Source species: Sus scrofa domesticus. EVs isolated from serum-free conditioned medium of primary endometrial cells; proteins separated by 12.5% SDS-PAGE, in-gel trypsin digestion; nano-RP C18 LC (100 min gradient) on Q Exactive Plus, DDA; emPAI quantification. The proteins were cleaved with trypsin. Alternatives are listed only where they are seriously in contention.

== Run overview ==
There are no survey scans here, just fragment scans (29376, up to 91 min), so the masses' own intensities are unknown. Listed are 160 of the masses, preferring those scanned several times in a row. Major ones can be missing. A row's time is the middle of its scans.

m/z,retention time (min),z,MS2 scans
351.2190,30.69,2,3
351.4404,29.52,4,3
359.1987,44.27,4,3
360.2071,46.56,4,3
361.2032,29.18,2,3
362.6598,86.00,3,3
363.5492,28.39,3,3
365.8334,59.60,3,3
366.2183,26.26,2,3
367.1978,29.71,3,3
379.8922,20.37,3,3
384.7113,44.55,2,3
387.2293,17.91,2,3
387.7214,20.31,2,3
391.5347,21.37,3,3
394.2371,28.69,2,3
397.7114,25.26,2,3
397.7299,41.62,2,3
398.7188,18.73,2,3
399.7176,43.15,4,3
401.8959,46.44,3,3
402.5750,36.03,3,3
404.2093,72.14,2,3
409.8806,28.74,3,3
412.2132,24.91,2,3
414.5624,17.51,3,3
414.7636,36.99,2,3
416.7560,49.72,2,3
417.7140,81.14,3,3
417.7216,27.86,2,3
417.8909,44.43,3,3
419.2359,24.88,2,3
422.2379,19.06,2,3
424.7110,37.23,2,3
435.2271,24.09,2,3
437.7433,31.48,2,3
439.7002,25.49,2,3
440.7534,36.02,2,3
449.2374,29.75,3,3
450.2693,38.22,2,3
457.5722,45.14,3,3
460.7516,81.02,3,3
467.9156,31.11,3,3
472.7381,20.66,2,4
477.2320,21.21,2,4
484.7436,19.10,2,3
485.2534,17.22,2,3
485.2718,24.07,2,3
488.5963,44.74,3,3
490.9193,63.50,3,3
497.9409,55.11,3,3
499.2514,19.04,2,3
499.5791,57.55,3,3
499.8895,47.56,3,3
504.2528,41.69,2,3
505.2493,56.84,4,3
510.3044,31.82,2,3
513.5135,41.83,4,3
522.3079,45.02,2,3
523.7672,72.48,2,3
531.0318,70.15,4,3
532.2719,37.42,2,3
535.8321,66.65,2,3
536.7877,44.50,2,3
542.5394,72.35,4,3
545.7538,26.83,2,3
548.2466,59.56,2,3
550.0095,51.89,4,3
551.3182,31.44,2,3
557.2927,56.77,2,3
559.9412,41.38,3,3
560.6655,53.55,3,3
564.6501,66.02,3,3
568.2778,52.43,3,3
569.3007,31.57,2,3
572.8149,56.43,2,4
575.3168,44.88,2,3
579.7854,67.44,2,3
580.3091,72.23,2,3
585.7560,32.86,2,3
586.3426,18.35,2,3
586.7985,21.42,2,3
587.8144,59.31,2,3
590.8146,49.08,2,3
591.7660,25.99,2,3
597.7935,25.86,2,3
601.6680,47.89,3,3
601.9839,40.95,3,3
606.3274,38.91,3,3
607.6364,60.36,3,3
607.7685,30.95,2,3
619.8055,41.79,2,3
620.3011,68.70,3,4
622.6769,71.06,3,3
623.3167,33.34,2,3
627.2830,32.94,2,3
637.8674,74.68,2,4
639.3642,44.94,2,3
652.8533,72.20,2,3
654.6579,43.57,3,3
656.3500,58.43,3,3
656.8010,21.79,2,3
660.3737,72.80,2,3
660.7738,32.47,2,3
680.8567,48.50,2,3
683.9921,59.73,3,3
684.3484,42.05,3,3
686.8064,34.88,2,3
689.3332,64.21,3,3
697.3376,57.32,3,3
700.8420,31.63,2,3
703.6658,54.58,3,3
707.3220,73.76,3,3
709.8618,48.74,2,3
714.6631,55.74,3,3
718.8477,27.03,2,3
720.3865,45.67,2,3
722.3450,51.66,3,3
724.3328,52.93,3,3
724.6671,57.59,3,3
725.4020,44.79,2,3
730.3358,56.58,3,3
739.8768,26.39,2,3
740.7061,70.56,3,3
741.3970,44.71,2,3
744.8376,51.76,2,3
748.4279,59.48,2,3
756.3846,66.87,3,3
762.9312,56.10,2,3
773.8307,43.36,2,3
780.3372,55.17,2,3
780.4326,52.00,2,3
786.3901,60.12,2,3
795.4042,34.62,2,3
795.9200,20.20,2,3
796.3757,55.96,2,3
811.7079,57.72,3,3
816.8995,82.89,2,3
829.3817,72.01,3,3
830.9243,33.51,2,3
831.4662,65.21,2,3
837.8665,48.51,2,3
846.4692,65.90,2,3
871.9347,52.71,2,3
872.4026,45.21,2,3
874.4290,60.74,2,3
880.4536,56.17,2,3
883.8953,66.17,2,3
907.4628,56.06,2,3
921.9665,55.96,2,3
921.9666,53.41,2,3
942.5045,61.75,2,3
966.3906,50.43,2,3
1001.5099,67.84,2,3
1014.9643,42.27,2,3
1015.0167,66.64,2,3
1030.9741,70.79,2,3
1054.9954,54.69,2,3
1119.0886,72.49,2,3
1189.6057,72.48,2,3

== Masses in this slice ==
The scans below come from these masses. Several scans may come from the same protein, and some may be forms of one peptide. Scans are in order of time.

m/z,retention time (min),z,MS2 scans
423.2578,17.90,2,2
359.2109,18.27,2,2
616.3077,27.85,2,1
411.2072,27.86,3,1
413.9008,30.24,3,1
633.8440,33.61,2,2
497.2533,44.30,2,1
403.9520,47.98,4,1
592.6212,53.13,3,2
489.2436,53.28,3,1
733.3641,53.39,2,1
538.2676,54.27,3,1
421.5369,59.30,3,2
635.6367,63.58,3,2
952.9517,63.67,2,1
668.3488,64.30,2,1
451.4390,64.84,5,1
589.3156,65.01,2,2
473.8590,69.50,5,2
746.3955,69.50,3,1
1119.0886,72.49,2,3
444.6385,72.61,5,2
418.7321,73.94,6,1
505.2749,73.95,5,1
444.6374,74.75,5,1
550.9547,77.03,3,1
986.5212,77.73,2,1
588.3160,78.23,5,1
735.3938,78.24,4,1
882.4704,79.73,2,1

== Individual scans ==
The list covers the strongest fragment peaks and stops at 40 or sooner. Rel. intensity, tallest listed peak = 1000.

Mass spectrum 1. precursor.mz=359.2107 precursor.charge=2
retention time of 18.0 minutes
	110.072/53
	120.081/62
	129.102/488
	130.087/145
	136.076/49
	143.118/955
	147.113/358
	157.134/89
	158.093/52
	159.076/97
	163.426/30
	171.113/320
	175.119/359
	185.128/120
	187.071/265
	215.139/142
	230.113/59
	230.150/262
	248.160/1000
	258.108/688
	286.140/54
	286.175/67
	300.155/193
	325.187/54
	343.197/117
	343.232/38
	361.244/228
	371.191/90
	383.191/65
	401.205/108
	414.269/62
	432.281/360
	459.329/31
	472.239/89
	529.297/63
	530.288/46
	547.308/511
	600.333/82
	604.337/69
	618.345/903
Annotation: 147.113 y_1 +K; 248.160 y_2 +T; 361.244 y_3 +L; 432.281 y_4 +A; 547.308 y_5 +D; 618.345 y_6 +A; 171.113 b_2 +VA; 286.140 b_3 +D; 129.102 y_1-H2O; 130.087 y_1-NH3; 230.150 y_2-H2O; 343.232 y_3-H2O; 414.269 y_4-H2O; 529.297 y_5-H2O; 600.333 y_6-H2O; 143.118 a_2; 157.134 int AL-CO; 159.076 int AD-CO; 185.128 int AL; 187.071 int AD; 215.139 int LT; 258.108 int ADA; 286.175 int ALT; 300.155 int DAL; 371.191 int ADAL; 401.205 int DALT
Candidate sequences:
1. VADALTK (0.99)
Source protein: Hemoglobin subunit alpha (HBA, P01965) (or a close relative)

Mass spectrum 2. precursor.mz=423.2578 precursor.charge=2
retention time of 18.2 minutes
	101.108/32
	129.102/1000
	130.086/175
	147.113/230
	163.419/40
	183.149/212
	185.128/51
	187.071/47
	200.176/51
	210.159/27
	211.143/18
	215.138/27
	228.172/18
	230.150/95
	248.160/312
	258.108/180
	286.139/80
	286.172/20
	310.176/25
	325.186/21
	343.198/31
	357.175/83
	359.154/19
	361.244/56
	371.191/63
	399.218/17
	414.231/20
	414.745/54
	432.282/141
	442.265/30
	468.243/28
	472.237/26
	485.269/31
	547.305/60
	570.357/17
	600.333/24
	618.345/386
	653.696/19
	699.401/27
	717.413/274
Against scan 1, this peptide measures about 128.09 Da heavier. Recurring here: that scan's y_1, y_2, y_3, y_4, y_5 and y_6. Moved by the same mass: that scan's b_3 to 414.231 (b_4 here).
Annotation: 147.113 y_1 +K; 248.160 y_2 +T; 361.244 y_3 +L; 432.282 y_4 +A; 547.305 y_5 +D; 618.345 y_6 +A; 717.413 y_7 +V; 228.172 b_2 +KV; 414.231 b_4 +AD; 485.269 b_5 +A; 699.401 b_7 +LT; 129.102 y_1-H2O; 130.086 y_1-NH3; 230.150 y_2-H2O; 600.333 y_6-H2O; 210.159 b_2-H2O; 211.143 b_2-NH3; 468.243 b_5-NH3; 101.108 a_1; 200.176 a_2; 414.745 precursor-NH3^2+; 185.128 int AL; 187.071 int AD; 215.138 int LT; 258.108 int ADA; 286.139 int VAD; 357.175 int VADA; 371.191 int ADAL
Candidate sequences:
1. KVADALTK (0.99)
Source protein: Hemoglobin subunit alpha (HBA, P01965) (or a close relative)

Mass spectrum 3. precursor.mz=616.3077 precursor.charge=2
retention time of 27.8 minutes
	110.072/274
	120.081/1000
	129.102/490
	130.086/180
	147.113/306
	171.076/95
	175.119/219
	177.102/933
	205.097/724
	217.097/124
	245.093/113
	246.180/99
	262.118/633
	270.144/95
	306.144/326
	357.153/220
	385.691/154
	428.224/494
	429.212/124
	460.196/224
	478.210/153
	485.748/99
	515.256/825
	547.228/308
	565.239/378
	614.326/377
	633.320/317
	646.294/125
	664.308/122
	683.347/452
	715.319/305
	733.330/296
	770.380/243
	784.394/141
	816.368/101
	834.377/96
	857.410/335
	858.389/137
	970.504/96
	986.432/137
Annotation: 147.113 y_1 +K; 246.180 y_2 +V; 633.320 y_6; 770.380 y_7 +H; 385.691 y_7^2+; 857.410 y_8 +S; 429.212 y_8^2+; 970.504 y_9 +L; 485.748 y_9^2+; 262.118 b_2 +FN; 986.432 b_9; 129.102 y_1-H2O; 130.086 y_1-NH3; 245.093 b_2-NH3; 110.072 imm H; 120.081 imm F
Candidate sequences:
1. FNLSHGSDQVK (0.99)
Source protein: Hemoglobin subunit alpha (HBA, P01965) (or a close relative)

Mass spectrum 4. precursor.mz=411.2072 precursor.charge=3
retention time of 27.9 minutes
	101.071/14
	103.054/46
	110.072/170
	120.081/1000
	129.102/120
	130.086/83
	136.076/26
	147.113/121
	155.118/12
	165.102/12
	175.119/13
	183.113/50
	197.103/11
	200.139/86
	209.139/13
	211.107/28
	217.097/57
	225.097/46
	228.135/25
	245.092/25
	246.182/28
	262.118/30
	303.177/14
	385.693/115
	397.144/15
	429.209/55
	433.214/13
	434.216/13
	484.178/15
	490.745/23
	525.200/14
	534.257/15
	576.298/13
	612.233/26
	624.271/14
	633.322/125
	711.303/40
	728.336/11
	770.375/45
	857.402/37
The same neutral mass as scan 3, at another charge and at about the same time. Recurring here: scan 3's b_2, y_1, y_2, y_6, y_7, y_7^2+ and y_8^2+.
Annotation: 147.113 y_1 +K; 246.182 y_2 +V; 576.298 y_5 +SDQ; 633.322 y_6 +G; 770.375 y_7 +H; 385.693 y_7^2+; 429.209 y_8^2+ +S; 262.118 b_2 +FN; 129.102 y_1-H2O; 130.086 y_1-NH3; 245.092 b_2-NH3; 197.103 int SH-CO; 200.139 int NL-CO; 225.097 int SH; 228.135 int NL; 397.144 int HGSD; 101.071 imm Q; 110.072 imm H; 120.081 imm F
Candidate sequences:
1. FNLSHGSDQVK (0.99)
Source protein: Hemoglobin subunit alpha (HBA, P01965) (or a close relative)

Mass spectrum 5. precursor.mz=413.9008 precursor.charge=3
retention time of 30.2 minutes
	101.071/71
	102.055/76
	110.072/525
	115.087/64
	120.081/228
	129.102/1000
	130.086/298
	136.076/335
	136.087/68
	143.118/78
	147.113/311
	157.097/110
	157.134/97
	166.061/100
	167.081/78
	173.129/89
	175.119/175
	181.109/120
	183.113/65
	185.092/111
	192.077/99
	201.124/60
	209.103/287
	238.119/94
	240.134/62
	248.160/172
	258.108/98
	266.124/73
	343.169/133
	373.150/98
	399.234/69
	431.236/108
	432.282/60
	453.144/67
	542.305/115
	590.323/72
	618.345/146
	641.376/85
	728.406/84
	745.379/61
Annotation: 147.113 y_1 +K; 248.160 y_2 +T; 432.282 y_4 +AL; 618.345 y_6 +AD; 209.103 b_2 +AH; 266.124 b_3 +G; 129.102 y_1-H2O; 130.086 y_1-NH3; 181.109 a_2; 258.108 int ADA; 101.071 imm Q; 110.072 imm H
Candidate sequences:
1. AHGQKVADALTK via the M+1 peak (0.99)
Source protein: Hemoglobin subunit alpha (HBA, P01965) (or a close relative)

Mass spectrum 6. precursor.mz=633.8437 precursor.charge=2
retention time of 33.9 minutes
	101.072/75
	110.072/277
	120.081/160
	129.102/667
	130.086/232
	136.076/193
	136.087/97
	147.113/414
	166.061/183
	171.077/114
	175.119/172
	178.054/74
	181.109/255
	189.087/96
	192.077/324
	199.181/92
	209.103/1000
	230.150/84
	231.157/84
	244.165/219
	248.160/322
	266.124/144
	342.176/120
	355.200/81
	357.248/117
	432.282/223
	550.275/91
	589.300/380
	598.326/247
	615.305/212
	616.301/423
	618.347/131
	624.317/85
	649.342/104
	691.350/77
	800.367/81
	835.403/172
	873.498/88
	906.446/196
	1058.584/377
Compared with scan 2, the neutral mass is about 421.17 Da heavier. Recurring here: that scan's y_1, y_2, y_4 and y_6. Shifted by that mass: that scan's b_2 to 649.342 (b_6 here), b_4 to 835.403 (b_8 here), b_5 to 906.446 (b_9 here).
Annotation: 147.113 y_1 +K; 248.160 y_2 +T; 432.282 y_4 +AL; 618.347 y_6 +AD; 873.498 y_8 +K[Formyl]V; 1058.584 y_10 +GQ; 598.326 y_11^2+ +H; 209.103 b_2 +AH; 266.124 b_3 +G; 550.275 b_5 +QK[Formyl]; 649.342 b_6 +V; 835.403 b_8 +AD; 906.446 b_9 +A; 129.102 y_1-H2O; 130.086 y_1-NH3; 230.150 y_2-H2O; 181.109 a_2; 342.176 int GQK[Formyl]; 101.072 imm Q; 110.072 imm H
Candidate sequences:
1. AHGQK[Formyl]VADALTK (0.90)
Source protein: Hemoglobin subunit alpha (HBA, P01965) (or a close relative)

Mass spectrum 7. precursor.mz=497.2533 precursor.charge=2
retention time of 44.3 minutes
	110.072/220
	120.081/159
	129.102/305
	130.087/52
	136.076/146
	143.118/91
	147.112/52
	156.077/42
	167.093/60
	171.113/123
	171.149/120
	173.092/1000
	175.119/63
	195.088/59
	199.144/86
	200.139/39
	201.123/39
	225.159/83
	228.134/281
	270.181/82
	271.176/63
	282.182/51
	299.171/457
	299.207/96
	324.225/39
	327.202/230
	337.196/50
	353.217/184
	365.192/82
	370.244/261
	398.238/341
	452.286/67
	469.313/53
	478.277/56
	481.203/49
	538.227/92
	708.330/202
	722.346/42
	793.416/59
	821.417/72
Annotation: 173.092 y_2 +PG; 171.113 b_2 +AV; 228.134 b_3 +G; 365.192 b_4 +H; 478.277 b_5 +L; 708.330 b_7 +DD; 821.417 b_8 +L; 143.118 a_2; 200.139 a_3; 337.196 a_4; 793.416 a_8; 481.203 int HLDD; 110.072 imm H
Candidate sequences:
1. AVGHLDDLPG (0.99)
Source protein: Hemoglobin subunit alpha (HBA, P01965) (or a close relative)

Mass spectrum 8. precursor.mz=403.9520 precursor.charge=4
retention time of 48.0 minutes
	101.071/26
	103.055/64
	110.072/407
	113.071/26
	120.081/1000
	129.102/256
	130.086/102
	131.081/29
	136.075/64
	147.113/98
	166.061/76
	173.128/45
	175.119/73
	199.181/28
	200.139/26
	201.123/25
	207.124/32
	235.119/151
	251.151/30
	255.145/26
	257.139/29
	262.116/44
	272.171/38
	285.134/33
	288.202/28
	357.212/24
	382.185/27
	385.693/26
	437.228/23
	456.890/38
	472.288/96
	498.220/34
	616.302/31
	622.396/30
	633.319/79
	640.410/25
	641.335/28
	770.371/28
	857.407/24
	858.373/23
Relative to scan 3, the neutral mass is about 381.18 Da heavier. Shared peaks include scan 3's y_1, y_6, y_7, y_7^2+ and y_8.
Annotation: 147.113 y_1 +K; 633.319 y_6; 770.371 y_7 +H; 385.693 y_7^2+; 857.407 y_8 +S; 616.302 y_11^2+ +FNL; 456.890 y_12^3+ +H; 382.185 b_3 +FPH; 129.102 y_1-H2O; 130.086 y_1-NH3; 357.212 y_3-NH3; 173.128 int LS-CO; 201.123 int LS; 207.124 int PH-CO; 235.119 int PH; 257.139 int HF-CO; 262.116 int FN; 285.134 int HF; 101.071 imm Q; 110.072 imm H; 120.081 imm F
Candidate sequences:
1. FPHFNLSHGSDQVK (0.90)
Source protein: Hemoglobin subunit alpha (HBA, P01965) (or a close relative)

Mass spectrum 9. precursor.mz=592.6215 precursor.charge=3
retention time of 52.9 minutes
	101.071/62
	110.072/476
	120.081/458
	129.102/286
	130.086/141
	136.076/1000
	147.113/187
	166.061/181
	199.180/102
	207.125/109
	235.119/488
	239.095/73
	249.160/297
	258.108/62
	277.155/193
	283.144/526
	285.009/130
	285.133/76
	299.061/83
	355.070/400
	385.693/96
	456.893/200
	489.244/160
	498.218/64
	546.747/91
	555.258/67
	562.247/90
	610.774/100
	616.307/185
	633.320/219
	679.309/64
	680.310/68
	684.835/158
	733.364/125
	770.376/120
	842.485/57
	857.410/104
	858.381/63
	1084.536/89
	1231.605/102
Against scan 8, the neutral mass is about 163.06 Da heavier. Recurring here: that scan's y_1, y_6, y_7, y_7^2+, y_8, y_11^2+ and y_12^3+.
Annotation: 147.113 y_1 +K; 633.320 y_6; 770.376 y_7 +H; 385.693 y_7^2+; 857.410 y_8 +S; 1084.536 y_10 +NL; 1231.605 y_11 +F; 616.307 y_11^2+; 684.835 y_12^2+ +H; 456.893 y_12^3+; 733.364 y_13^2+ +P; 489.244 y_13^3+; 129.102 y_1-H2O; 130.086 y_1-NH3; 283.144 a_2; 207.125 int PH-CO; 235.119 int PH; 285.133 int HF; 101.071 imm Q; 110.072 imm H; 120.081 imm F; 136.076 imm Y
Candidate sequences:
1. YFPHFNLSHGSDQVK (0.99)
Source protein: Hemoglobin subunit alpha (HBA, P01965) (or a close relative)

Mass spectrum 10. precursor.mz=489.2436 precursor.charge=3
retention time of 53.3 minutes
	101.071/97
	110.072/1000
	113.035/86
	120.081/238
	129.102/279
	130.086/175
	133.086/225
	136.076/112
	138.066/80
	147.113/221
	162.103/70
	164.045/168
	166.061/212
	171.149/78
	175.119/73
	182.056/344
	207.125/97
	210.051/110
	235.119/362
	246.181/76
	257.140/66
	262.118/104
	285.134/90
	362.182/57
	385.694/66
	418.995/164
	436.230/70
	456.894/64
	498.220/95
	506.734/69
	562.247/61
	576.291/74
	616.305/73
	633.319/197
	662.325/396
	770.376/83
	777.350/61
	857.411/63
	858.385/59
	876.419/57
Relative to scan 8, this peptide measures about 147.07 Da lighter. Recurring here: scan 8's y_1, y_6, y_7, y_7^2+, y_8, y_11^2+ and y_12^3+. Shifted by that mass: scan 8's b_3 to 235.119 (b_2 here).
Annotation: 147.113 y_1 +K; 246.181 y_2 +V; 633.319 y_6; 770.376 y_7 +H; 385.694 y_7^2+; 857.411 y_8 +S; 362.182 y_10^3+ +NL; 616.305 y_11^2+ +F; 456.894 y_12^3+ +H; 235.119 b_2 +PH; 129.102 y_1-H2O; 130.086 y_1-NH3; 207.125 a_2; 257.140 int HF-CO; 262.118 int FN; 285.134 int HF; 101.071 imm Q; 110.072 imm H; 120.081 imm F
Candidate sequences:
1. PHFNLSHGSDQVK (0.99)
Source protein: Hemoglobin subunit alpha (HBA, P01965) (or a close relative)

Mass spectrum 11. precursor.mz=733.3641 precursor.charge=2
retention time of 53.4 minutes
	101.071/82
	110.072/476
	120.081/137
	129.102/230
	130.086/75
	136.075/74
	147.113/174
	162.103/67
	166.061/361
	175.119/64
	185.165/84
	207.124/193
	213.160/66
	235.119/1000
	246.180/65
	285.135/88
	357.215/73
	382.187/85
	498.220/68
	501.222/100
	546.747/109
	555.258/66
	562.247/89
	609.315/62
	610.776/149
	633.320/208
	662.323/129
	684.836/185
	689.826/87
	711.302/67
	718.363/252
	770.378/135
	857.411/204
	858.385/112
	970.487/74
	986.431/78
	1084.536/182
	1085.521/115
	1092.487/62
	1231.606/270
Same neutral mass as scan 10, at another charge and at about the same time. Shared peaks include that scan's b_2, y_1, y_2, y_6, y_7 and y_8.
Annotation: 147.113 y_1 +K; 246.180 y_2 +V; 633.320 y_6; 770.378 y_7 +H; 857.411 y_8 +S; 970.487 y_9 +L; 1084.536 y_10 +N; 1231.606 y_11 +F; 684.836 y_12^2+ +H; 235.119 b_2 +PH; 382.187 b_3 +F; 609.315 b_5 +NL; 1092.487 b_10; 546.747 b_10^2+; 610.776 b_11^2+ +Q; 129.102 y_1-H2O; 130.086 y_1-NH3; 357.215 y_3-NH3; 207.124 a_2; 285.135 int HF; 101.071 imm Q; 110.072 imm H; 120.081 imm F
Candidate sequences:
1. PHFNLSHGSDQVK (0.99)
Source protein: Hemoglobin subunit alpha (HBA, P01965) (or a close relative)

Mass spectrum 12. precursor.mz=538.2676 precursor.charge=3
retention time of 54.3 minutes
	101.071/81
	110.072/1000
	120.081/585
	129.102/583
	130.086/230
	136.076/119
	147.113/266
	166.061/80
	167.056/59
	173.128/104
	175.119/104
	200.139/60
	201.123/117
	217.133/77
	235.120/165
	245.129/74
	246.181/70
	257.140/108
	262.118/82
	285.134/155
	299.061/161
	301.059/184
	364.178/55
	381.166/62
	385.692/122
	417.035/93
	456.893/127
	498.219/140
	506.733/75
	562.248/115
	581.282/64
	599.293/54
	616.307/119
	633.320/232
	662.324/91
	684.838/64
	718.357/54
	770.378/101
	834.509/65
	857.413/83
Same neutral mass as scan 8, at another charge, but 6 min later. Shared peaks include scan 8's y_1, y_6, y_7, y_7^2+, y_8, y_11^2+ and y_12^3+.
Annotation: 147.113 y_1 +K; 246.181 y_2 +V; 633.320 y_6; 770.378 y_7 +H; 385.692 y_7^2+; 857.413 y_8 +S; 616.307 y_11^2+ +FNL; 684.838 y_12^2+ +H; 456.893 y_12^3+; 245.129 b_2 +FP; 129.102 y_1-H2O; 130.086 y_1-NH3; 364.178 b_3-H2O; 217.133 a_2; 173.128 int LS-CO; 201.123 int LS; 235.120 int PH; 257.140 int HF-CO; 262.118 int FN; 285.134 int HF; 101.071 imm Q; 110.072 imm H; 120.081 imm F
Candidate sequences:
1. FPHFNLSHGSDQVK (0.99)
Source protein: Hemoglobin subunit alpha (HBA, P01965) (or a close relative)

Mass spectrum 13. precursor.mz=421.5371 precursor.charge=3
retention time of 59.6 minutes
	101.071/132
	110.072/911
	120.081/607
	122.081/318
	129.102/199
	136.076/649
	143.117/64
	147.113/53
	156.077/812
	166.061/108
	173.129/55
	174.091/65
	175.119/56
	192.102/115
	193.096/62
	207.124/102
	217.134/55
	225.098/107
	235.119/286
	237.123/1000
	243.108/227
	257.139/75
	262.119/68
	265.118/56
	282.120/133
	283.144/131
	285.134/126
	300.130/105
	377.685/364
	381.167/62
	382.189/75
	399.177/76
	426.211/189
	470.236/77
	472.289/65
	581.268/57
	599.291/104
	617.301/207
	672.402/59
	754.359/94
Annotation: 156.077 y_1 +H; 243.108 y_2 +S; 470.236 y_4 +NL; 617.301 y_5 +F; 754.359 y_6 +H; 377.685 y_6^2+; 426.211 y_7^2+ +P; 581.268 y_9^2+ +YF; 265.118 b_2 +TY; 225.098 y_2-H2O; 599.291 y_5-H2O; 237.123 a_2; 207.124 int PH-CO; 235.119 int PH; 257.139 int HF-CO; 262.119 int FN; 285.134 int HF; 382.189 int FPH; 399.177 int HFN; 110.072 imm H; 120.081 imm F; 136.076 imm Y
Candidate sequences:
1. TYFPHFNLSH (0.99)
Source protein: Hemoglobin subunit alpha (HBA, P01965) (or a close relative)

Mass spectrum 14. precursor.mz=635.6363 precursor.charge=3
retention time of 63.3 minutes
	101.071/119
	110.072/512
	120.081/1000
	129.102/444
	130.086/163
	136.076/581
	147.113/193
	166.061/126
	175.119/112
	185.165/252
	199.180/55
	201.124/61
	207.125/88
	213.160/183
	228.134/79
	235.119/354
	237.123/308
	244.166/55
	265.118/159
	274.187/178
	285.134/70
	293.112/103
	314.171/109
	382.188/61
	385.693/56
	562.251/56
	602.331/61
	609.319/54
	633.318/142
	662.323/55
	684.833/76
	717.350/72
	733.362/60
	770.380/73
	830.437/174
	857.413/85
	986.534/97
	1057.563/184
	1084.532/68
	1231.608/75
Against scan 9, the neutral mass is about 129.04 Da heavier. The peaks in common include that scan's y_6, y_7, y_7^2+, y_8, y_10, y_11, y_12^2+ and y_13^2+.
Annotation: 147.113 y_1 +K; 633.318 y_6; 770.380 y_7 +H; 385.693 y_7^2+; 857.413 y_8 +S; 1084.532 y_10 +NL; 1231.608 y_11 +F; 684.833 y_12^2+ +H; 733.362 y_13^2+ +P; 293.112 b_2 +[Formyl]-TY; 129.102 y_1-H2O; 130.086 y_1-NH3; 265.118 a_2; 201.124 int LS; 207.125 int PH-CO; 228.134 int NL; 235.119 int PH; 285.134 int HF; 382.188 int FPH; 101.071 imm Q; 110.072 imm H; 120.081 imm F; 136.076 imm Y
Candidate sequences:
1. [Formyl]-TYFPHFNLSHGSDQVK (0.75)
2. T[Formyl]YFPHFNLSHGSDQVK (0.10)
The doubt is over which residue is modified.
Source protein: Hemoglobin subunit alpha (HBA, P01965) (or a close relative), if the peptide is right

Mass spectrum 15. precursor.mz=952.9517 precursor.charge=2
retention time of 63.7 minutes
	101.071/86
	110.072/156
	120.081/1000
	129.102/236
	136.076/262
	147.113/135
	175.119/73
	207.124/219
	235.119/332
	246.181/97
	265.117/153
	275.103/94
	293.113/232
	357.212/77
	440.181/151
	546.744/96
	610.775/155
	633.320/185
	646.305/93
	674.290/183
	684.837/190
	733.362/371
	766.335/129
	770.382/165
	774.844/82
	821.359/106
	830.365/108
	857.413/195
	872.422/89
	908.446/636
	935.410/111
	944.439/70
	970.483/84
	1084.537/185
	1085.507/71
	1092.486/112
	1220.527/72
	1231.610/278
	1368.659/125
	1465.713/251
Compared with scan 9, the neutral mass is about 129.05 Da heavier. The peaks in common include that scan's y_1, y_6, y_7, y_8, y_10, y_11, y_12^2+ and y_13^2+.
Annotation: 147.113 y_1 +K; 246.181 y_2 +V; 633.320 y_6; 770.382 y_7 +H; 857.413 y_8 +S; 970.483 y_9 +L; 1084.537 y_10 +N; 1231.610 y_11 +F; 1368.659 y_12 +H; 684.837 y_12^2+; 1465.713 y_13 +P; 733.362 y_13^2+; 293.113 b_2 +[Formyl]-TY; 440.181 b_3 +F; 674.290 b_5 +PH; 821.359 b_6 +F; 935.410 b_7 +N; 766.335 b_13^2+; 830.365 b_14^2+ +Q; 129.102 y_1-H2O; 357.212 y_3-NH3; 275.103 b_2-H2O; 265.117 a_2; 944.439 precursor-NH3^2+; 207.124 int PH-CO; 235.119 int PH; 101.071 imm Q; 110.072 imm H; 120.081 imm F; 136.076 imm Y
Candidate sequences:
1. [Formyl]-TYFPHFNLSHGSDQVK (0.85)
Source protein: Hemoglobin subunit alpha (HBA, P01965) (or a close relative)

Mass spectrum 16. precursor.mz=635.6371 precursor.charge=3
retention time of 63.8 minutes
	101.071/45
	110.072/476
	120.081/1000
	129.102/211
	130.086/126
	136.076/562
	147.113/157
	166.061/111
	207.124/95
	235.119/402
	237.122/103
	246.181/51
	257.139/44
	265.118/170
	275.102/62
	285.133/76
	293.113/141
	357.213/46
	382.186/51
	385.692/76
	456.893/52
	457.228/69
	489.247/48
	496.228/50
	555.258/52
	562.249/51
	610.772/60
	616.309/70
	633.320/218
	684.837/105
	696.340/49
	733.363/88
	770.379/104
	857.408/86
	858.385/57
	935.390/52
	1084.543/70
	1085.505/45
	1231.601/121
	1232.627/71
Same neutral mass as scan 15, in a different charge state and at about the same time. Recurring here: scan 15's y_2, y_6, y_7, y_8, y_10, y_11, y_12^2+ and y_13^2+.
Annotation: 147.113 y_1 +K; 246.181 y_2 +V; 633.320 y_6; 770.379 y_7 +H; 385.692 y_7^2+; 857.408 y_8 +S; 1084.543 y_10 +NL; 1231.601 y_11 +F; 616.309 y_11^2+; 684.837 y_12^2+ +H; 733.363 y_13^2+ +P; 489.247 y_13^3+; 293.113 b_2 +[Formyl]-TY; 129.102 y_1-H2O; 130.086 y_1-NH3; 357.213 y_3-NH3; 275.102 b_2-H2O; 265.118 a_2; 207.124 int PH-CO; 235.119 int PH; 257.139 int HF-CO; 285.133 int HF; 382.186 int FPH; 496.228 int PHFN; 101.071 imm Q; 110.072 imm H; 120.081 imm F; 136.076 imm Y
Candidate sequences:
1. [Formyl]-TYFPHFNLSHGSDQVK (0.80)
2. T[Formyl]YFPHFNLSHGSDQVK (0.10)
The doubt is over which residue is modified.
Source protein: Hemoglobin subunit alpha (HBA, P01965) (or a close relative)

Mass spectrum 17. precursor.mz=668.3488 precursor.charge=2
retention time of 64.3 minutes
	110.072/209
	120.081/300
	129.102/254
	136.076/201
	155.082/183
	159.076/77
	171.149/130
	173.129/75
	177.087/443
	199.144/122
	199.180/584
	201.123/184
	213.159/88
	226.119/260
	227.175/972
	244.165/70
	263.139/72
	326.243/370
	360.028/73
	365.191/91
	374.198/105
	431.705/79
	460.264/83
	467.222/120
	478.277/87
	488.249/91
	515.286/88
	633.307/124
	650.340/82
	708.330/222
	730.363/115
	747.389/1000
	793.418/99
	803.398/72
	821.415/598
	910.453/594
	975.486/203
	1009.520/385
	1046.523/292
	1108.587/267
Relative to scan 7, this peptide measures about 342.19 Da heavier. Shared peaks include scan 7's b_4, b_5, b_7 and b_8. Shifted by that mass: that scan's y_2 to 515.286 (y_6 here).
Annotation: 177.087 y_2 +SA; 515.286 y_6; 365.191 b_4; 478.277 b_5 +L; 708.330 b_7 +DD; 821.415 b_8 +L; 975.486 b_10 +PG; 488.249 b_10^2+; 1046.523 b_11 +A; 159.076 y_2-H2O; 460.264 b_5-H2O; 803.398 b_8-H2O; 793.418 a_8; 226.119 int PGA; 110.072 imm H
Candidate sequences:
1. AVGHLDDLPGALSA (0.99)
Source protein: Hemoglobin subunit alpha (HBA, P01965) (or a close relative)

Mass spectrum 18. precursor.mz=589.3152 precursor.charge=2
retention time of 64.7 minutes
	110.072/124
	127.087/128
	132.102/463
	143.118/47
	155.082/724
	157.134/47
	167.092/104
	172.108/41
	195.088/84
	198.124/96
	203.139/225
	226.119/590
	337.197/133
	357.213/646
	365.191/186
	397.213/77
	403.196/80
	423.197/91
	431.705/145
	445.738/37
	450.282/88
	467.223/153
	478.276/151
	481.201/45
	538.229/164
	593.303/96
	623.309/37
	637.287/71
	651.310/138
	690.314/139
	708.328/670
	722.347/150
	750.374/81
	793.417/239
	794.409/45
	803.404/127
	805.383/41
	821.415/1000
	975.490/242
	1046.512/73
Compared with scan 17, this peptide measures about 158.07 Da lighter. The peaks in common include that scan's b_4, b_5, b_7, b_8 and b_10. Moved by the same mass: scan 17's y_6 to 357.213 (y_4 here).
Annotation: 132.102 y_1 +L; 203.139 y_2 +A; 357.213 y_4 +PG; 365.191 b_4; 478.276 b_5 +L; 593.303 b_6 +D; 708.328 b_7 +D; 821.415 b_8 +L; 975.490 b_10 +PG; 690.314 b_7-H2O; 803.404 b_8-H2O; 143.118 a_2; 337.197 a_4; 450.282 a_5; 793.417 a_8; 127.087 int PG-CO; 155.082 int PG; 167.092 int GH-CO; 195.088 int GH; 226.119 int PGA; 423.197 int GHLD; 481.201 int HLDD; 110.072 imm H
Candidate sequences:
1. AVGHLDDLPGAL (0.99)
Source protein: Hemoglobin subunit alpha (HBA, P01965) (or a close relative)

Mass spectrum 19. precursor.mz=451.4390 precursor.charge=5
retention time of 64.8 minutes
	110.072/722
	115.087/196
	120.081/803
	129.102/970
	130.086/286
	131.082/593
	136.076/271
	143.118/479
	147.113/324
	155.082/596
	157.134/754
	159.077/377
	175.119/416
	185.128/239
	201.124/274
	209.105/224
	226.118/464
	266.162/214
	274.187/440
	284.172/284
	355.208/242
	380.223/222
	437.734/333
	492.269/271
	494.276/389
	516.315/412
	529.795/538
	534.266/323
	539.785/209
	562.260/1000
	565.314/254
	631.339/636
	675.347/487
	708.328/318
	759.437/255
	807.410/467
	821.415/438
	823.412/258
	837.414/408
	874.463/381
Annotation: 147.113 y_1 +K; 284.172 y_2 +H; 355.208 y_3 +A; 492.269 y_4 +H; 807.410 y_7 +SDL; 539.785 y_10^2+ +SAL; 708.328 b_7; 821.415 b_8 +L; 129.102 y_1-H2O; 130.086 y_1-NH3; 266.162 y_2-H2O; 143.118 a_2; 110.072 imm H
Candidate sequences:
1. AVGHLDDLP[Oxidation]GALSALSDLHAHK (0.40)
Source protein: Hemoglobin subunit alpha (HBA, P01965) (or a close relative), if the peptide is right

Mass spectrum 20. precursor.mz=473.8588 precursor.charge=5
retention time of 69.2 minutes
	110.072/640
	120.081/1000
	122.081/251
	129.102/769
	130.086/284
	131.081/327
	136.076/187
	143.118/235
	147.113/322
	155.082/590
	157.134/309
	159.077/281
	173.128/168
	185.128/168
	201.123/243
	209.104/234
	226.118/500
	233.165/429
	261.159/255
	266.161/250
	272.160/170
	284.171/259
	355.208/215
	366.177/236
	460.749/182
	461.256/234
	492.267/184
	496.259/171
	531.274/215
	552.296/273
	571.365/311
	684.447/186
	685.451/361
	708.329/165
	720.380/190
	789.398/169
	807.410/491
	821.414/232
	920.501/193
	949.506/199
Annotation: 147.113 y_1 +K; 284.171 y_2 +H; 355.208 y_3 +A; 492.267 y_4 +H; 720.380 y_6 +DL; 807.410 y_7 +S; 920.501 y_8 +L; 460.749 y_8^2+; 949.506 b_9; 552.296 b_11^2+ +PG; 129.102 y_1-H2O; 130.086 y_1-NH3; 266.161 y_2-H2O; 789.398 y_7-H2O; 531.274 y_10-NH3^2+; 226.118 int PGA; 272.160 int ALS; 366.177 int HLD; 110.072 imm H
Candidate sequences:
1. KAVGHLDDLPGALSALSDLHAHK (0.90)
Source protein: Hemoglobin subunit alpha (HBA, P01965) (or a close relative)

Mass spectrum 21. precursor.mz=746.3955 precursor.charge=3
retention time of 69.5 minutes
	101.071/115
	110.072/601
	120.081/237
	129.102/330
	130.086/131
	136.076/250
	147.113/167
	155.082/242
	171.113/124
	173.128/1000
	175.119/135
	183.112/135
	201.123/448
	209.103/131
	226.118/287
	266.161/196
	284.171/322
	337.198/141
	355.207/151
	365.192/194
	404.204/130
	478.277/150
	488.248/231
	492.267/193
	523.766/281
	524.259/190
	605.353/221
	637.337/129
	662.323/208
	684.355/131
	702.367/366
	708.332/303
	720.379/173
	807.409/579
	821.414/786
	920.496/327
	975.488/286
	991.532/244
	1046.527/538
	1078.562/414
Relative to scan 20, the neutral mass is about 128.09 Da lighter. Shared peaks include that scan's y_1, y_2, y_3, y_4, y_6, y_7 and y_8. Shifted by that mass, divided by the ion's charge: scan 20's b_9 to 821.414 (b_8 here), b_11^2+ to 488.248 (b_10^2+ here).
Annotation: 147.113 y_1 +K; 284.171 y_2 +H; 355.207 y_3 +A; 492.267 y_4 +H; 605.353 y_5 +L; 720.379 y_6 +D; 807.409 y_7 +S; 404.204 y_7^2+; 920.496 y_8 +L; 991.532 y_9 +A; 1078.562 y_10 +S; 171.113 b_2 +AV; 365.192 b_4 +GH; 478.277 b_5 +L; 708.332 b_7 +DD; 821.414 b_8 +L; 975.488 b_10 +PG; 488.248 b_10^2+; 1046.527 b_11 +A; 523.766 b_11^2+; 129.102 y_1-H2O; 130.086 y_1-NH3; 266.161 y_2-H2O; 337.198 y_3-H2O; 702.367 y_6-H2O; 155.082 int PG; 173.128 int LS-CO; 183.112 int LS-H2O; 201.123 int LS; 209.103 int HA; 226.118 int PGA; 110.072 imm H
Candidate sequences:
1. AVGHLDDLPGALSALSDLHAHK (0.99)
Source protein: Hemoglobin subunit alpha (HBA, P01965) (or a close relative)

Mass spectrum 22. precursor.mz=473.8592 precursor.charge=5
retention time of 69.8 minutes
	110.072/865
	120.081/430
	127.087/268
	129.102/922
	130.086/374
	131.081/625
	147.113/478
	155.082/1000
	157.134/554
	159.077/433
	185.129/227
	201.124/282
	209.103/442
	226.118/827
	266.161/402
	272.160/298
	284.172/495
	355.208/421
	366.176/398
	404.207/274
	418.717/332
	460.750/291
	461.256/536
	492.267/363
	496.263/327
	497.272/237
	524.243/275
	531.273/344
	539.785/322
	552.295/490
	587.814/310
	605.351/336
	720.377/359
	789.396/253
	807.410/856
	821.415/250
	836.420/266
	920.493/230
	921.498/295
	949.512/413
The same precursor as scan 20. Shared peaks include scan 20's y_1, y_2, y_3, y_4, y_6, y_7, y_8 and y_8^2+.
Annotation: 147.113 y_1 +K; 284.172 y_2 +H; 355.208 y_3 +A; 492.267 y_4 +H; 605.351 y_5 +L; 720.377 y_6 +D; 807.410 y_7 +S; 404.207 y_7^2+; 920.493 y_8 +L; 460.750 y_8^2+; 539.785 y_10^2+ +SA; 836.420 b_8; 418.717 b_8^2+; 949.512 b_9 +L; 552.295 b_11^2+ +PG; 587.814 b_12^2+ +A; 129.102 y_1-H2O; 130.086 y_1-NH3; 266.161 y_2-H2O; 789.396 y_7-H2O; 531.273 y_10-NH3^2+; 127.087 int PG-CO; 131.081 int SA-CO; 155.082 int PG; 157.134 int AL-CO; 159.077 int SA; 185.129 int AL; 201.124 int LS; 209.103 int HA; 226.118 int PGA; 272.160 int ALS; 366.176 int HLD; 497.272 int PGALSA; 110.072 imm H
Candidate sequences:
1. KAVGHLDDLPGALSALSDLHAHK (0.99)
Source protein: Hemoglobin subunit alpha (HBA, P01965) (or a close relative)

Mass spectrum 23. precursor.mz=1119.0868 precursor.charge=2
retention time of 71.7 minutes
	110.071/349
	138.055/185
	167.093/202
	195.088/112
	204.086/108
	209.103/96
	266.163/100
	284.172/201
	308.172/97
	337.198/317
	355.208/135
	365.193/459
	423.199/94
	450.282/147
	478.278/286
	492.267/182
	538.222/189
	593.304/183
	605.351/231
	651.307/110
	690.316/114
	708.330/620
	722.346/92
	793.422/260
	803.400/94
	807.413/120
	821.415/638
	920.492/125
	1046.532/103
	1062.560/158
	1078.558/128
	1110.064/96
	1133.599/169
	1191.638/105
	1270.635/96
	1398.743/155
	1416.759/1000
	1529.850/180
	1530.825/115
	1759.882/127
The same neutral mass as scan 21, at another charge, but 2 min later. The peaks in common include that scan's b_11, y_2, y_3, y_4, y_5, y_7, y_8 and y_10.
Annotation: 284.172 y_2 +HK; 355.208 y_3 +A; 492.267 y_4 +H; 605.351 y_5 +L; 807.413 y_7 +SD; 920.492 y_8 +L; 1078.558 y_10 +SA; 1191.638 y_11 +L; 1416.759 y_14 +PGA; 1529.850 y_15 +L; 1759.882 y_17 +DD; 365.193 b_4; 478.278 b_5 +L; 593.304 b_6 +D; 708.330 b_7 +D; 821.415 b_8 +L; 1046.532 b_11 +PGA; 266.163 y_2-H2O; 337.198 y_3-H2O; 1398.743 y_14-H2O; 690.316 b_7-H2O; 803.400 b_8-H2O; 450.282 a_5; 793.422 a_8; 167.093 int GH-CO; 195.088 int GH; 209.103 int HA; 308.172 int GHL; 423.199 int GHLD; 110.071 imm H
Candidate sequences:
1. AVGHLDDLPGALSALSDLHAHK (0.99)
Source protein: Hemoglobin subunit alpha (HBA, P01965) (or a close relative)

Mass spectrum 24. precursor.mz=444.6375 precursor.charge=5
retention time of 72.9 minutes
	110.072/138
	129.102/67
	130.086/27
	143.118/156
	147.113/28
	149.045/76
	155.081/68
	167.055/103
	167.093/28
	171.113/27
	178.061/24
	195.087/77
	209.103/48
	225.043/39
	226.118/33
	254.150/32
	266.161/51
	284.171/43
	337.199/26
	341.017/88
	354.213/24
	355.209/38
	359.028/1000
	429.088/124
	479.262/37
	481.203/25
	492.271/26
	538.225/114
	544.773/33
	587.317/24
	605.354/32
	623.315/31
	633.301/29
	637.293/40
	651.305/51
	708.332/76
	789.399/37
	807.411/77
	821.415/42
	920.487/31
Annotation: none made
Candidate sequences: unidentified

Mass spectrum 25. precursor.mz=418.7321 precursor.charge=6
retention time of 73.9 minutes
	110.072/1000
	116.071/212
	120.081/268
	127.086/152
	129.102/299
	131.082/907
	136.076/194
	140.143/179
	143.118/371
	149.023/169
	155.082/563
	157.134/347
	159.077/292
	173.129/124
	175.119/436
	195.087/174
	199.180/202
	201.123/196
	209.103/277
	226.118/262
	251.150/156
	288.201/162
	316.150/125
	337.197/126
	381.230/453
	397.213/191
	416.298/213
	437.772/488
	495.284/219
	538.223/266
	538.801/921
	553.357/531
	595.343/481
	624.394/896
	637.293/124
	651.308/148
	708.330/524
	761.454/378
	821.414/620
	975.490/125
Annotation: 175.119 y_1 +R; 288.201 y_2 +L; 416.298 y_3 +K; 553.357 y_4 +H; 624.394 y_5 +A; 761.454 y_6 +H; 381.230 y_6^2+; 437.772 y_7^2+ +L; 495.284 y_8^2+ +D; 538.801 y_9^2+ +S; 595.343 y_10^2+ +L; 708.330 b_7; 821.414 b_8 +L; 975.490 b_10 +PG; 143.118 a_2; 127.086 int PG-CO; 131.082 int SA-CO; 155.082 int PG; 159.077 int SA; 173.129 int LS-CO; 195.087 int GH; 201.123 int LS; 209.103 int HA; 226.118 int PGA; 251.150 int HL; 316.150 int LSD; 337.197 int AHK; 110.072 imm H
Candidate sequences:
1. AVGHLDDLPGALSALSDLHAHKLR via the M+1 peak (0.99)
Source protein: Hemoglobin subunit alpha (HBA, P01965) (or a close relative)

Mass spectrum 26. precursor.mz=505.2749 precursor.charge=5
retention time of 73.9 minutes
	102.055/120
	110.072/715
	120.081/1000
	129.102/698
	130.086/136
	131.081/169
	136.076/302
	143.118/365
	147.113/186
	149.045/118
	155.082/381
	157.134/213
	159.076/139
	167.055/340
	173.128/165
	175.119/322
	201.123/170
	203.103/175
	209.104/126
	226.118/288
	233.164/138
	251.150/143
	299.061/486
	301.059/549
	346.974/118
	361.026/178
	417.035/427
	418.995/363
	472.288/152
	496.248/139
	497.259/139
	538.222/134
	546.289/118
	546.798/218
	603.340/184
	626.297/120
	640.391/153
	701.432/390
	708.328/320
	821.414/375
Annotation: 175.119 y_1 +R; 640.391 y_5; 546.798 y_9^2+; 603.340 y_10^2+ +L; 708.328 b_7; 821.414 b_8 +L; 143.118 a_2; 226.118 int PGA; 110.072 imm H
Candidate sequences:
1. AVGHLDDLPGALSALSDLHAH[Oxidation]KLR (0.35)
Source protein: Hemoglobin subunit alpha (HBA, P01965) (or a close relative), if the peptide is right

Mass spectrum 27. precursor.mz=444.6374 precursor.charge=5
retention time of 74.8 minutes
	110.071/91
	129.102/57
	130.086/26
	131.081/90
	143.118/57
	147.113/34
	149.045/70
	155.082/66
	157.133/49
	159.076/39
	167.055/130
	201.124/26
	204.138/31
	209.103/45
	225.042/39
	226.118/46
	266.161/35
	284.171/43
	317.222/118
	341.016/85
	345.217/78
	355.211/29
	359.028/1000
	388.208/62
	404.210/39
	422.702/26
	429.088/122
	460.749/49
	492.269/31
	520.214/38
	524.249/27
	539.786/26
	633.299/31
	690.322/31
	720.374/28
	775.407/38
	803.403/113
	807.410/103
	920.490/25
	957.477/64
Annotation: 147.113 y_1 +K; 284.171 y_2 +H; 355.211 y_3 +A; 492.269 y_4 +H; 720.374 y_6 +DL; 807.410 y_7 +S; 404.210 y_7^2+; 920.490 y_8 +L; 460.749 y_8^2+; 539.786 y_10^2+ +SA; 690.322 b_7; 803.403 b_8 +L; 957.477 b_10 +PG; 129.102 y_1-H2O; 130.086 y_1-NH3; 266.161 y_2-H2O; 143.118 a_2; 775.407 a_8; 226.118 int PGA; 110.071 imm H
Candidate sequences:
1. AVGHLD[Dehydrated]DLPGALSALSDLHAHK (0.40)
2. AVGHLDD[Dehydrated]LPGALSALSDLHAHK (0.40)
The doubt is over which residue is modified.
Source protein: Hemoglobin subunit alpha (HBA, P01965) (or a close relative)

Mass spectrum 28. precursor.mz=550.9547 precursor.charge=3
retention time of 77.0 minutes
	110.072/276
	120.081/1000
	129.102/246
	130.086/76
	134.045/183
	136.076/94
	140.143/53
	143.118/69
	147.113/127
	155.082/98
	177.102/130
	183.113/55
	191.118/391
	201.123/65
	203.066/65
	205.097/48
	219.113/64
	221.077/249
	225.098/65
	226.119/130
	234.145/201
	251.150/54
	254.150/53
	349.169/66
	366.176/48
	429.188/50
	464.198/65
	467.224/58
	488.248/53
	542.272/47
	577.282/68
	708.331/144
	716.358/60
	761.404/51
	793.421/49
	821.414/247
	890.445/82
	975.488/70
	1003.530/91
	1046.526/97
Compared with scan 17, the neutral mass is about 315.16 Da heavier. The peaks in common include that scan's b_7, b_8, b_10, b_10^2+ and b_11.
Annotation: 134.045 y_1 +D; 221.077 y_2 +S; 708.331 b_7; 821.414 b_8 +L; 975.488 b_10 +PG; 488.248 b_10^2+; 1046.526 b_11 +A; 203.066 y_2-H2O; 143.118 a_2; 793.421 a_8; 226.119 int PGA; 366.176 int HLD; 110.072 imm H
Candidate sequences:
1. AVGHLDDLPGALSALSD (0.90)
Source protein: Hemoglobin subunit alpha (HBA, P01965) (or a close relative)

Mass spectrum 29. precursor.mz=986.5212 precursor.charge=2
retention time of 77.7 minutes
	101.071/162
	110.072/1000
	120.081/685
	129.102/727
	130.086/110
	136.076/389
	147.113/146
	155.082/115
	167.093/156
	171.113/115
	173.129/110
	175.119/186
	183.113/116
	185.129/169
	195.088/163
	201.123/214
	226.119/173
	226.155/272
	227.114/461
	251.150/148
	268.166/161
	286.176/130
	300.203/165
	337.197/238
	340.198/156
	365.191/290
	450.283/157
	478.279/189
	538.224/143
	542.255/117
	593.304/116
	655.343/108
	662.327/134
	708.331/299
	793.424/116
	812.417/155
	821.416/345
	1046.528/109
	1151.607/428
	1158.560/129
Against scan 23, the neutral mass is about 265.13 Da lighter. Recurring here: that scan's b_4, b_5, b_6, b_7, b_8 and b_11. Shifted by that mass: scan 23's y_14 to 1151.607 (y_12 here).
Annotation: 227.114 y_2 +HA; 340.198 y_3 +L; 542.255 y_5 +SD; 655.343 y_6 +L; 1151.607 y_12; 171.113 b_2 +AV; 365.191 b_4 +GH; 478.279 b_5 +L; 593.304 b_6 +D; 708.331 b_7 +D; 821.416 b_8 +L; 1046.528 b_11 +PGA; 337.197 a_4; 450.283 a_5; 793.424 a_8; 155.082 int PG; 167.093 int GH-CO; 173.129 int LS-CO; 183.113 int LS-H2O; 185.129 int AL; 195.088 int GH; 201.123 int LS; 226.119 int PGA; 251.150 int HL; 268.166 int LPG; 110.072 imm H
Candidate sequences:
1. AVGHLDDLPGALSALSDLHA (0.90)
Source protein: Hemoglobin subunit alpha (HBA, P01965) (or a close relative)

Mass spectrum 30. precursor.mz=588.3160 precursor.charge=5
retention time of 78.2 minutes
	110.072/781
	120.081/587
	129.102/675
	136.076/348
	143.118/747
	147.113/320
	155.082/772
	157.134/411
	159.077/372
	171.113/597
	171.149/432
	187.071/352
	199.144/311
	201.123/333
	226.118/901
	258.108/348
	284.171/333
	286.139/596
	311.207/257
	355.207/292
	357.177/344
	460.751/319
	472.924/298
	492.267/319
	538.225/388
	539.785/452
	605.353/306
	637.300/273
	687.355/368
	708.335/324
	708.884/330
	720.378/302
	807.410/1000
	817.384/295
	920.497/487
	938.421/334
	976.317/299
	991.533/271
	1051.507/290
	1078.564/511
Annotation: 147.113 y_1 +K; 284.171 y_2 +H; 355.207 y_3 +A; 492.267 y_4 +H; 605.353 y_5 +L; 720.378 y_6 +D; 807.410 y_7 +S; 920.497 y_8 +L; 460.751 y_8^2+; 991.533 y_9 +A; 1078.564 y_10 +S; 539.785 y_10^2+; 708.884 y_14^2+; 472.924 y_14^3+; 171.113 b_2 +VA; 286.139 b_3 +D; 357.177 b_4 +A; 129.102 y_1-H2O; 143.118 a_2; 155.082 int PG; 159.077 int SA; 187.071 int AD; 201.123 int LS; 226.118 int PGA; 258.108 int ADA; 110.072 imm H
Candidate sequences:
1. VADALTKAVGHLDDLPGALSALSDLHAHK via the M+2 peak (0.90)
Source protein: Hemoglobin subunit alpha (HBA, P01965) (or a close relative)

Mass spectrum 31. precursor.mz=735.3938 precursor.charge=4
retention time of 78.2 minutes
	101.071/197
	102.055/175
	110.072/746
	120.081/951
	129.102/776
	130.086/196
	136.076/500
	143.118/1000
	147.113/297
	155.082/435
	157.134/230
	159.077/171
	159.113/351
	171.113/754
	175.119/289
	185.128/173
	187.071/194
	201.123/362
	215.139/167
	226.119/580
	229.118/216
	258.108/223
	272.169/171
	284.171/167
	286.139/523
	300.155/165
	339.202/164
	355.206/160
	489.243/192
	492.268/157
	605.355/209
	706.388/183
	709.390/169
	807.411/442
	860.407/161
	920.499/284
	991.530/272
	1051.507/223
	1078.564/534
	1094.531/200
Annotation: 147.113 y_1 +K; 284.171 y_2 +H; 355.206 y_3 +A; 492.268 y_4 +H; 605.355 y_5 +L; 807.411 y_7 +SD; 920.499 y_8 +L; 991.530 y_9 +A; 1078.564 y_10 +S; 171.113 b_2 +VA; 286.139 b_3 +D; 129.102 y_1-H2O; 130.086 y_1-NH3; 143.118 a_2; 155.082 int PG; 157.134 int AL-CO; 159.077 int SA; 185.128 int AL; 187.071 int AD; 201.123 int LS; 215.139 int LT; 226.119 int PGA; 229.118 int LD; 258.108 int ADA; 300.155 int DAL; 339.202 int LPGA; 110.072 imm H
Candidate sequences:
1. VADALTKAVGHLDDLPGALSALSDLHAHK via the M+3 peak (0.90)
Source protein: Hemoglobin subunit alpha (HBA, P01965) (or a close relative)

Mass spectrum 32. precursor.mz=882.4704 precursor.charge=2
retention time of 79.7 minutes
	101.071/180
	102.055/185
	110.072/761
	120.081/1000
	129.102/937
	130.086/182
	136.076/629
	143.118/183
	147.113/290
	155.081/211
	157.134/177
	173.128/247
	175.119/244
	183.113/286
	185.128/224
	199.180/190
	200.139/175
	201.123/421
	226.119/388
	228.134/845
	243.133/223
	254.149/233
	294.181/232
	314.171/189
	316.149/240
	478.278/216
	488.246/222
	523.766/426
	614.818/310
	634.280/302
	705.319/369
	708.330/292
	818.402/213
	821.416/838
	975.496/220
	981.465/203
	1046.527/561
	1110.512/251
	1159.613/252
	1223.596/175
Against scan 28, this peptide measures about 113.08 Da heavier. Recurring here: scan 28's b_7, b_8, b_10, b_10^2+ and b_11.
Annotation: 228.134 b_3 +AVG; 478.278 b_5 +HL; 708.330 b_7 +DD; 821.416 b_8 +L; 975.496 b_10 +PG; 488.246 b_10^2+; 1046.527 b_11 +A; 523.766 b_11^2+; 1159.613 b_12 +L; 316.149 y_3-H2O; 614.818 b_13-H2O^2+; 143.118 a_2; 200.139 a_3; 155.081 int PG; 157.134 int AL-CO; 173.128 int LS-CO; 183.113 int LS-H2O; 185.128 int AL; 201.123 int LS; 226.119 int PGA; 110.072 imm H
Candidate sequences:
1. AVGHLDDLPGALSALSDL (0.60)
Source protein: Hemoglobin subunit alpha (HBA, P01965) (or a close relative), if the peptide is right

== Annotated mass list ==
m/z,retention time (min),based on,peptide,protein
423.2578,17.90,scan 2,KVADALTK,HBA (or a close relative)
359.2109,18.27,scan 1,VADALTK,HBA (or a close relative)
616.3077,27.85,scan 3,FNLSHGSDQVK,HBA (or a close relative)
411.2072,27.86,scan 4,FNLSHGSDQVK,HBA (or a close relative)
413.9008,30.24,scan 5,AHGQKVADALTK via the M+1 peak,HBA (or a close relative)
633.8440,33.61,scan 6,AHGQK[Formyl]VADALTK,HBA (or a close relative)
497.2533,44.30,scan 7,AVGHLDDLPG,HBA (or a close relative)
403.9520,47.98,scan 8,FPHFNLSHGSDQVK,HBA (or a close relative)
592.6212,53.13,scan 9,YFPHFNLSHGSDQVK,HBA (or a close relative)
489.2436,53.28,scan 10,PHFNLSHGSDQVK,HBA (or a close relative)
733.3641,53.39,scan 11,PHFNLSHGSDQVK,HBA (or a close relative)
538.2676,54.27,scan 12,FPHFNLSHGSDQVK,HBA (or a close relative)
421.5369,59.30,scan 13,TYFPHFNLSH,HBA (or a close relative)
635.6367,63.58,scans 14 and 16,[Formyl]-TYFPHFNLSHGSDQVK (site uncertain),HBA (or a close relative)
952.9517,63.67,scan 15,[Formyl]-TYFPHFNLSHGSDQVK,HBA (or a close relative)
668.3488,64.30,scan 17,AVGHLDDLPGALSA,HBA (or a close relative)
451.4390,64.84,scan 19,AVGHLDDLP[Oxidation]GALSALSDLHAHK (only a guess),"HBA (or a close relative), if the peptide is right"
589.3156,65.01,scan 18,AVGHLDDLPGAL,HBA (or a close relative)
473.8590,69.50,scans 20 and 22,KAVGHLDDLPGALSALSDLHAHK,HBA (or a close relative)
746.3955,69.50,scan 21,AVGHLDDLPGALSALSDLHAHK,HBA (or a close relative)
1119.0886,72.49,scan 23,AVGHLDDLPGALSALSDLHAHK,HBA (or a close relative)
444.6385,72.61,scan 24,no label,-
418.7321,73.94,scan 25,AVGHLDDLPGALSALSDLHAHKLR via the M+1 peak,HBA (or a close relative)
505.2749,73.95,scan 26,AVGHLDDLPGALSALSDLHAH[Oxidation]KLR (only a guess),"HBA (or a close relative), if the peptide is right"
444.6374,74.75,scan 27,AVGHLD[Dehydrated]DLPGALSALSDLHAHK (site uncertain),HBA (or a close relative)
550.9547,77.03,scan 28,AVGHLDDLPGALSALSD,HBA (or a close relative)
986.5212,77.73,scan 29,AVGHLDDLPGALSALSDLHA,HBA (or a close relative)
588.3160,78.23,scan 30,VADALTKAVGHLDDLPGALSALSDLHAHK via the M+2 peak,HBA (or a close relative)
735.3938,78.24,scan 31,VADALTKAVGHLDDLPGALSALSDLHAHK via the M+3 peak,HBA (or a close relative)
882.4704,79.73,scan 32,AVGHLDDLPGALSALSDL (uncertain),"HBA (or a close relative), if the peptide is right"

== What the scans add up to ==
- Scans 1, 2, 3, 4, 5, 6, 7, 8, 9, 10, 11, 12, 13, 15, 16, 17, 18, 20, 21, 22, 23, 25, 27, 28, 29, 30 and 31: 18 peptides of Hemoglobin subunit alpha (HBA, P01965). These scans cover residues 41-92 of its 141 residues. Scans 14, 19, 26 and 32 may belong here too.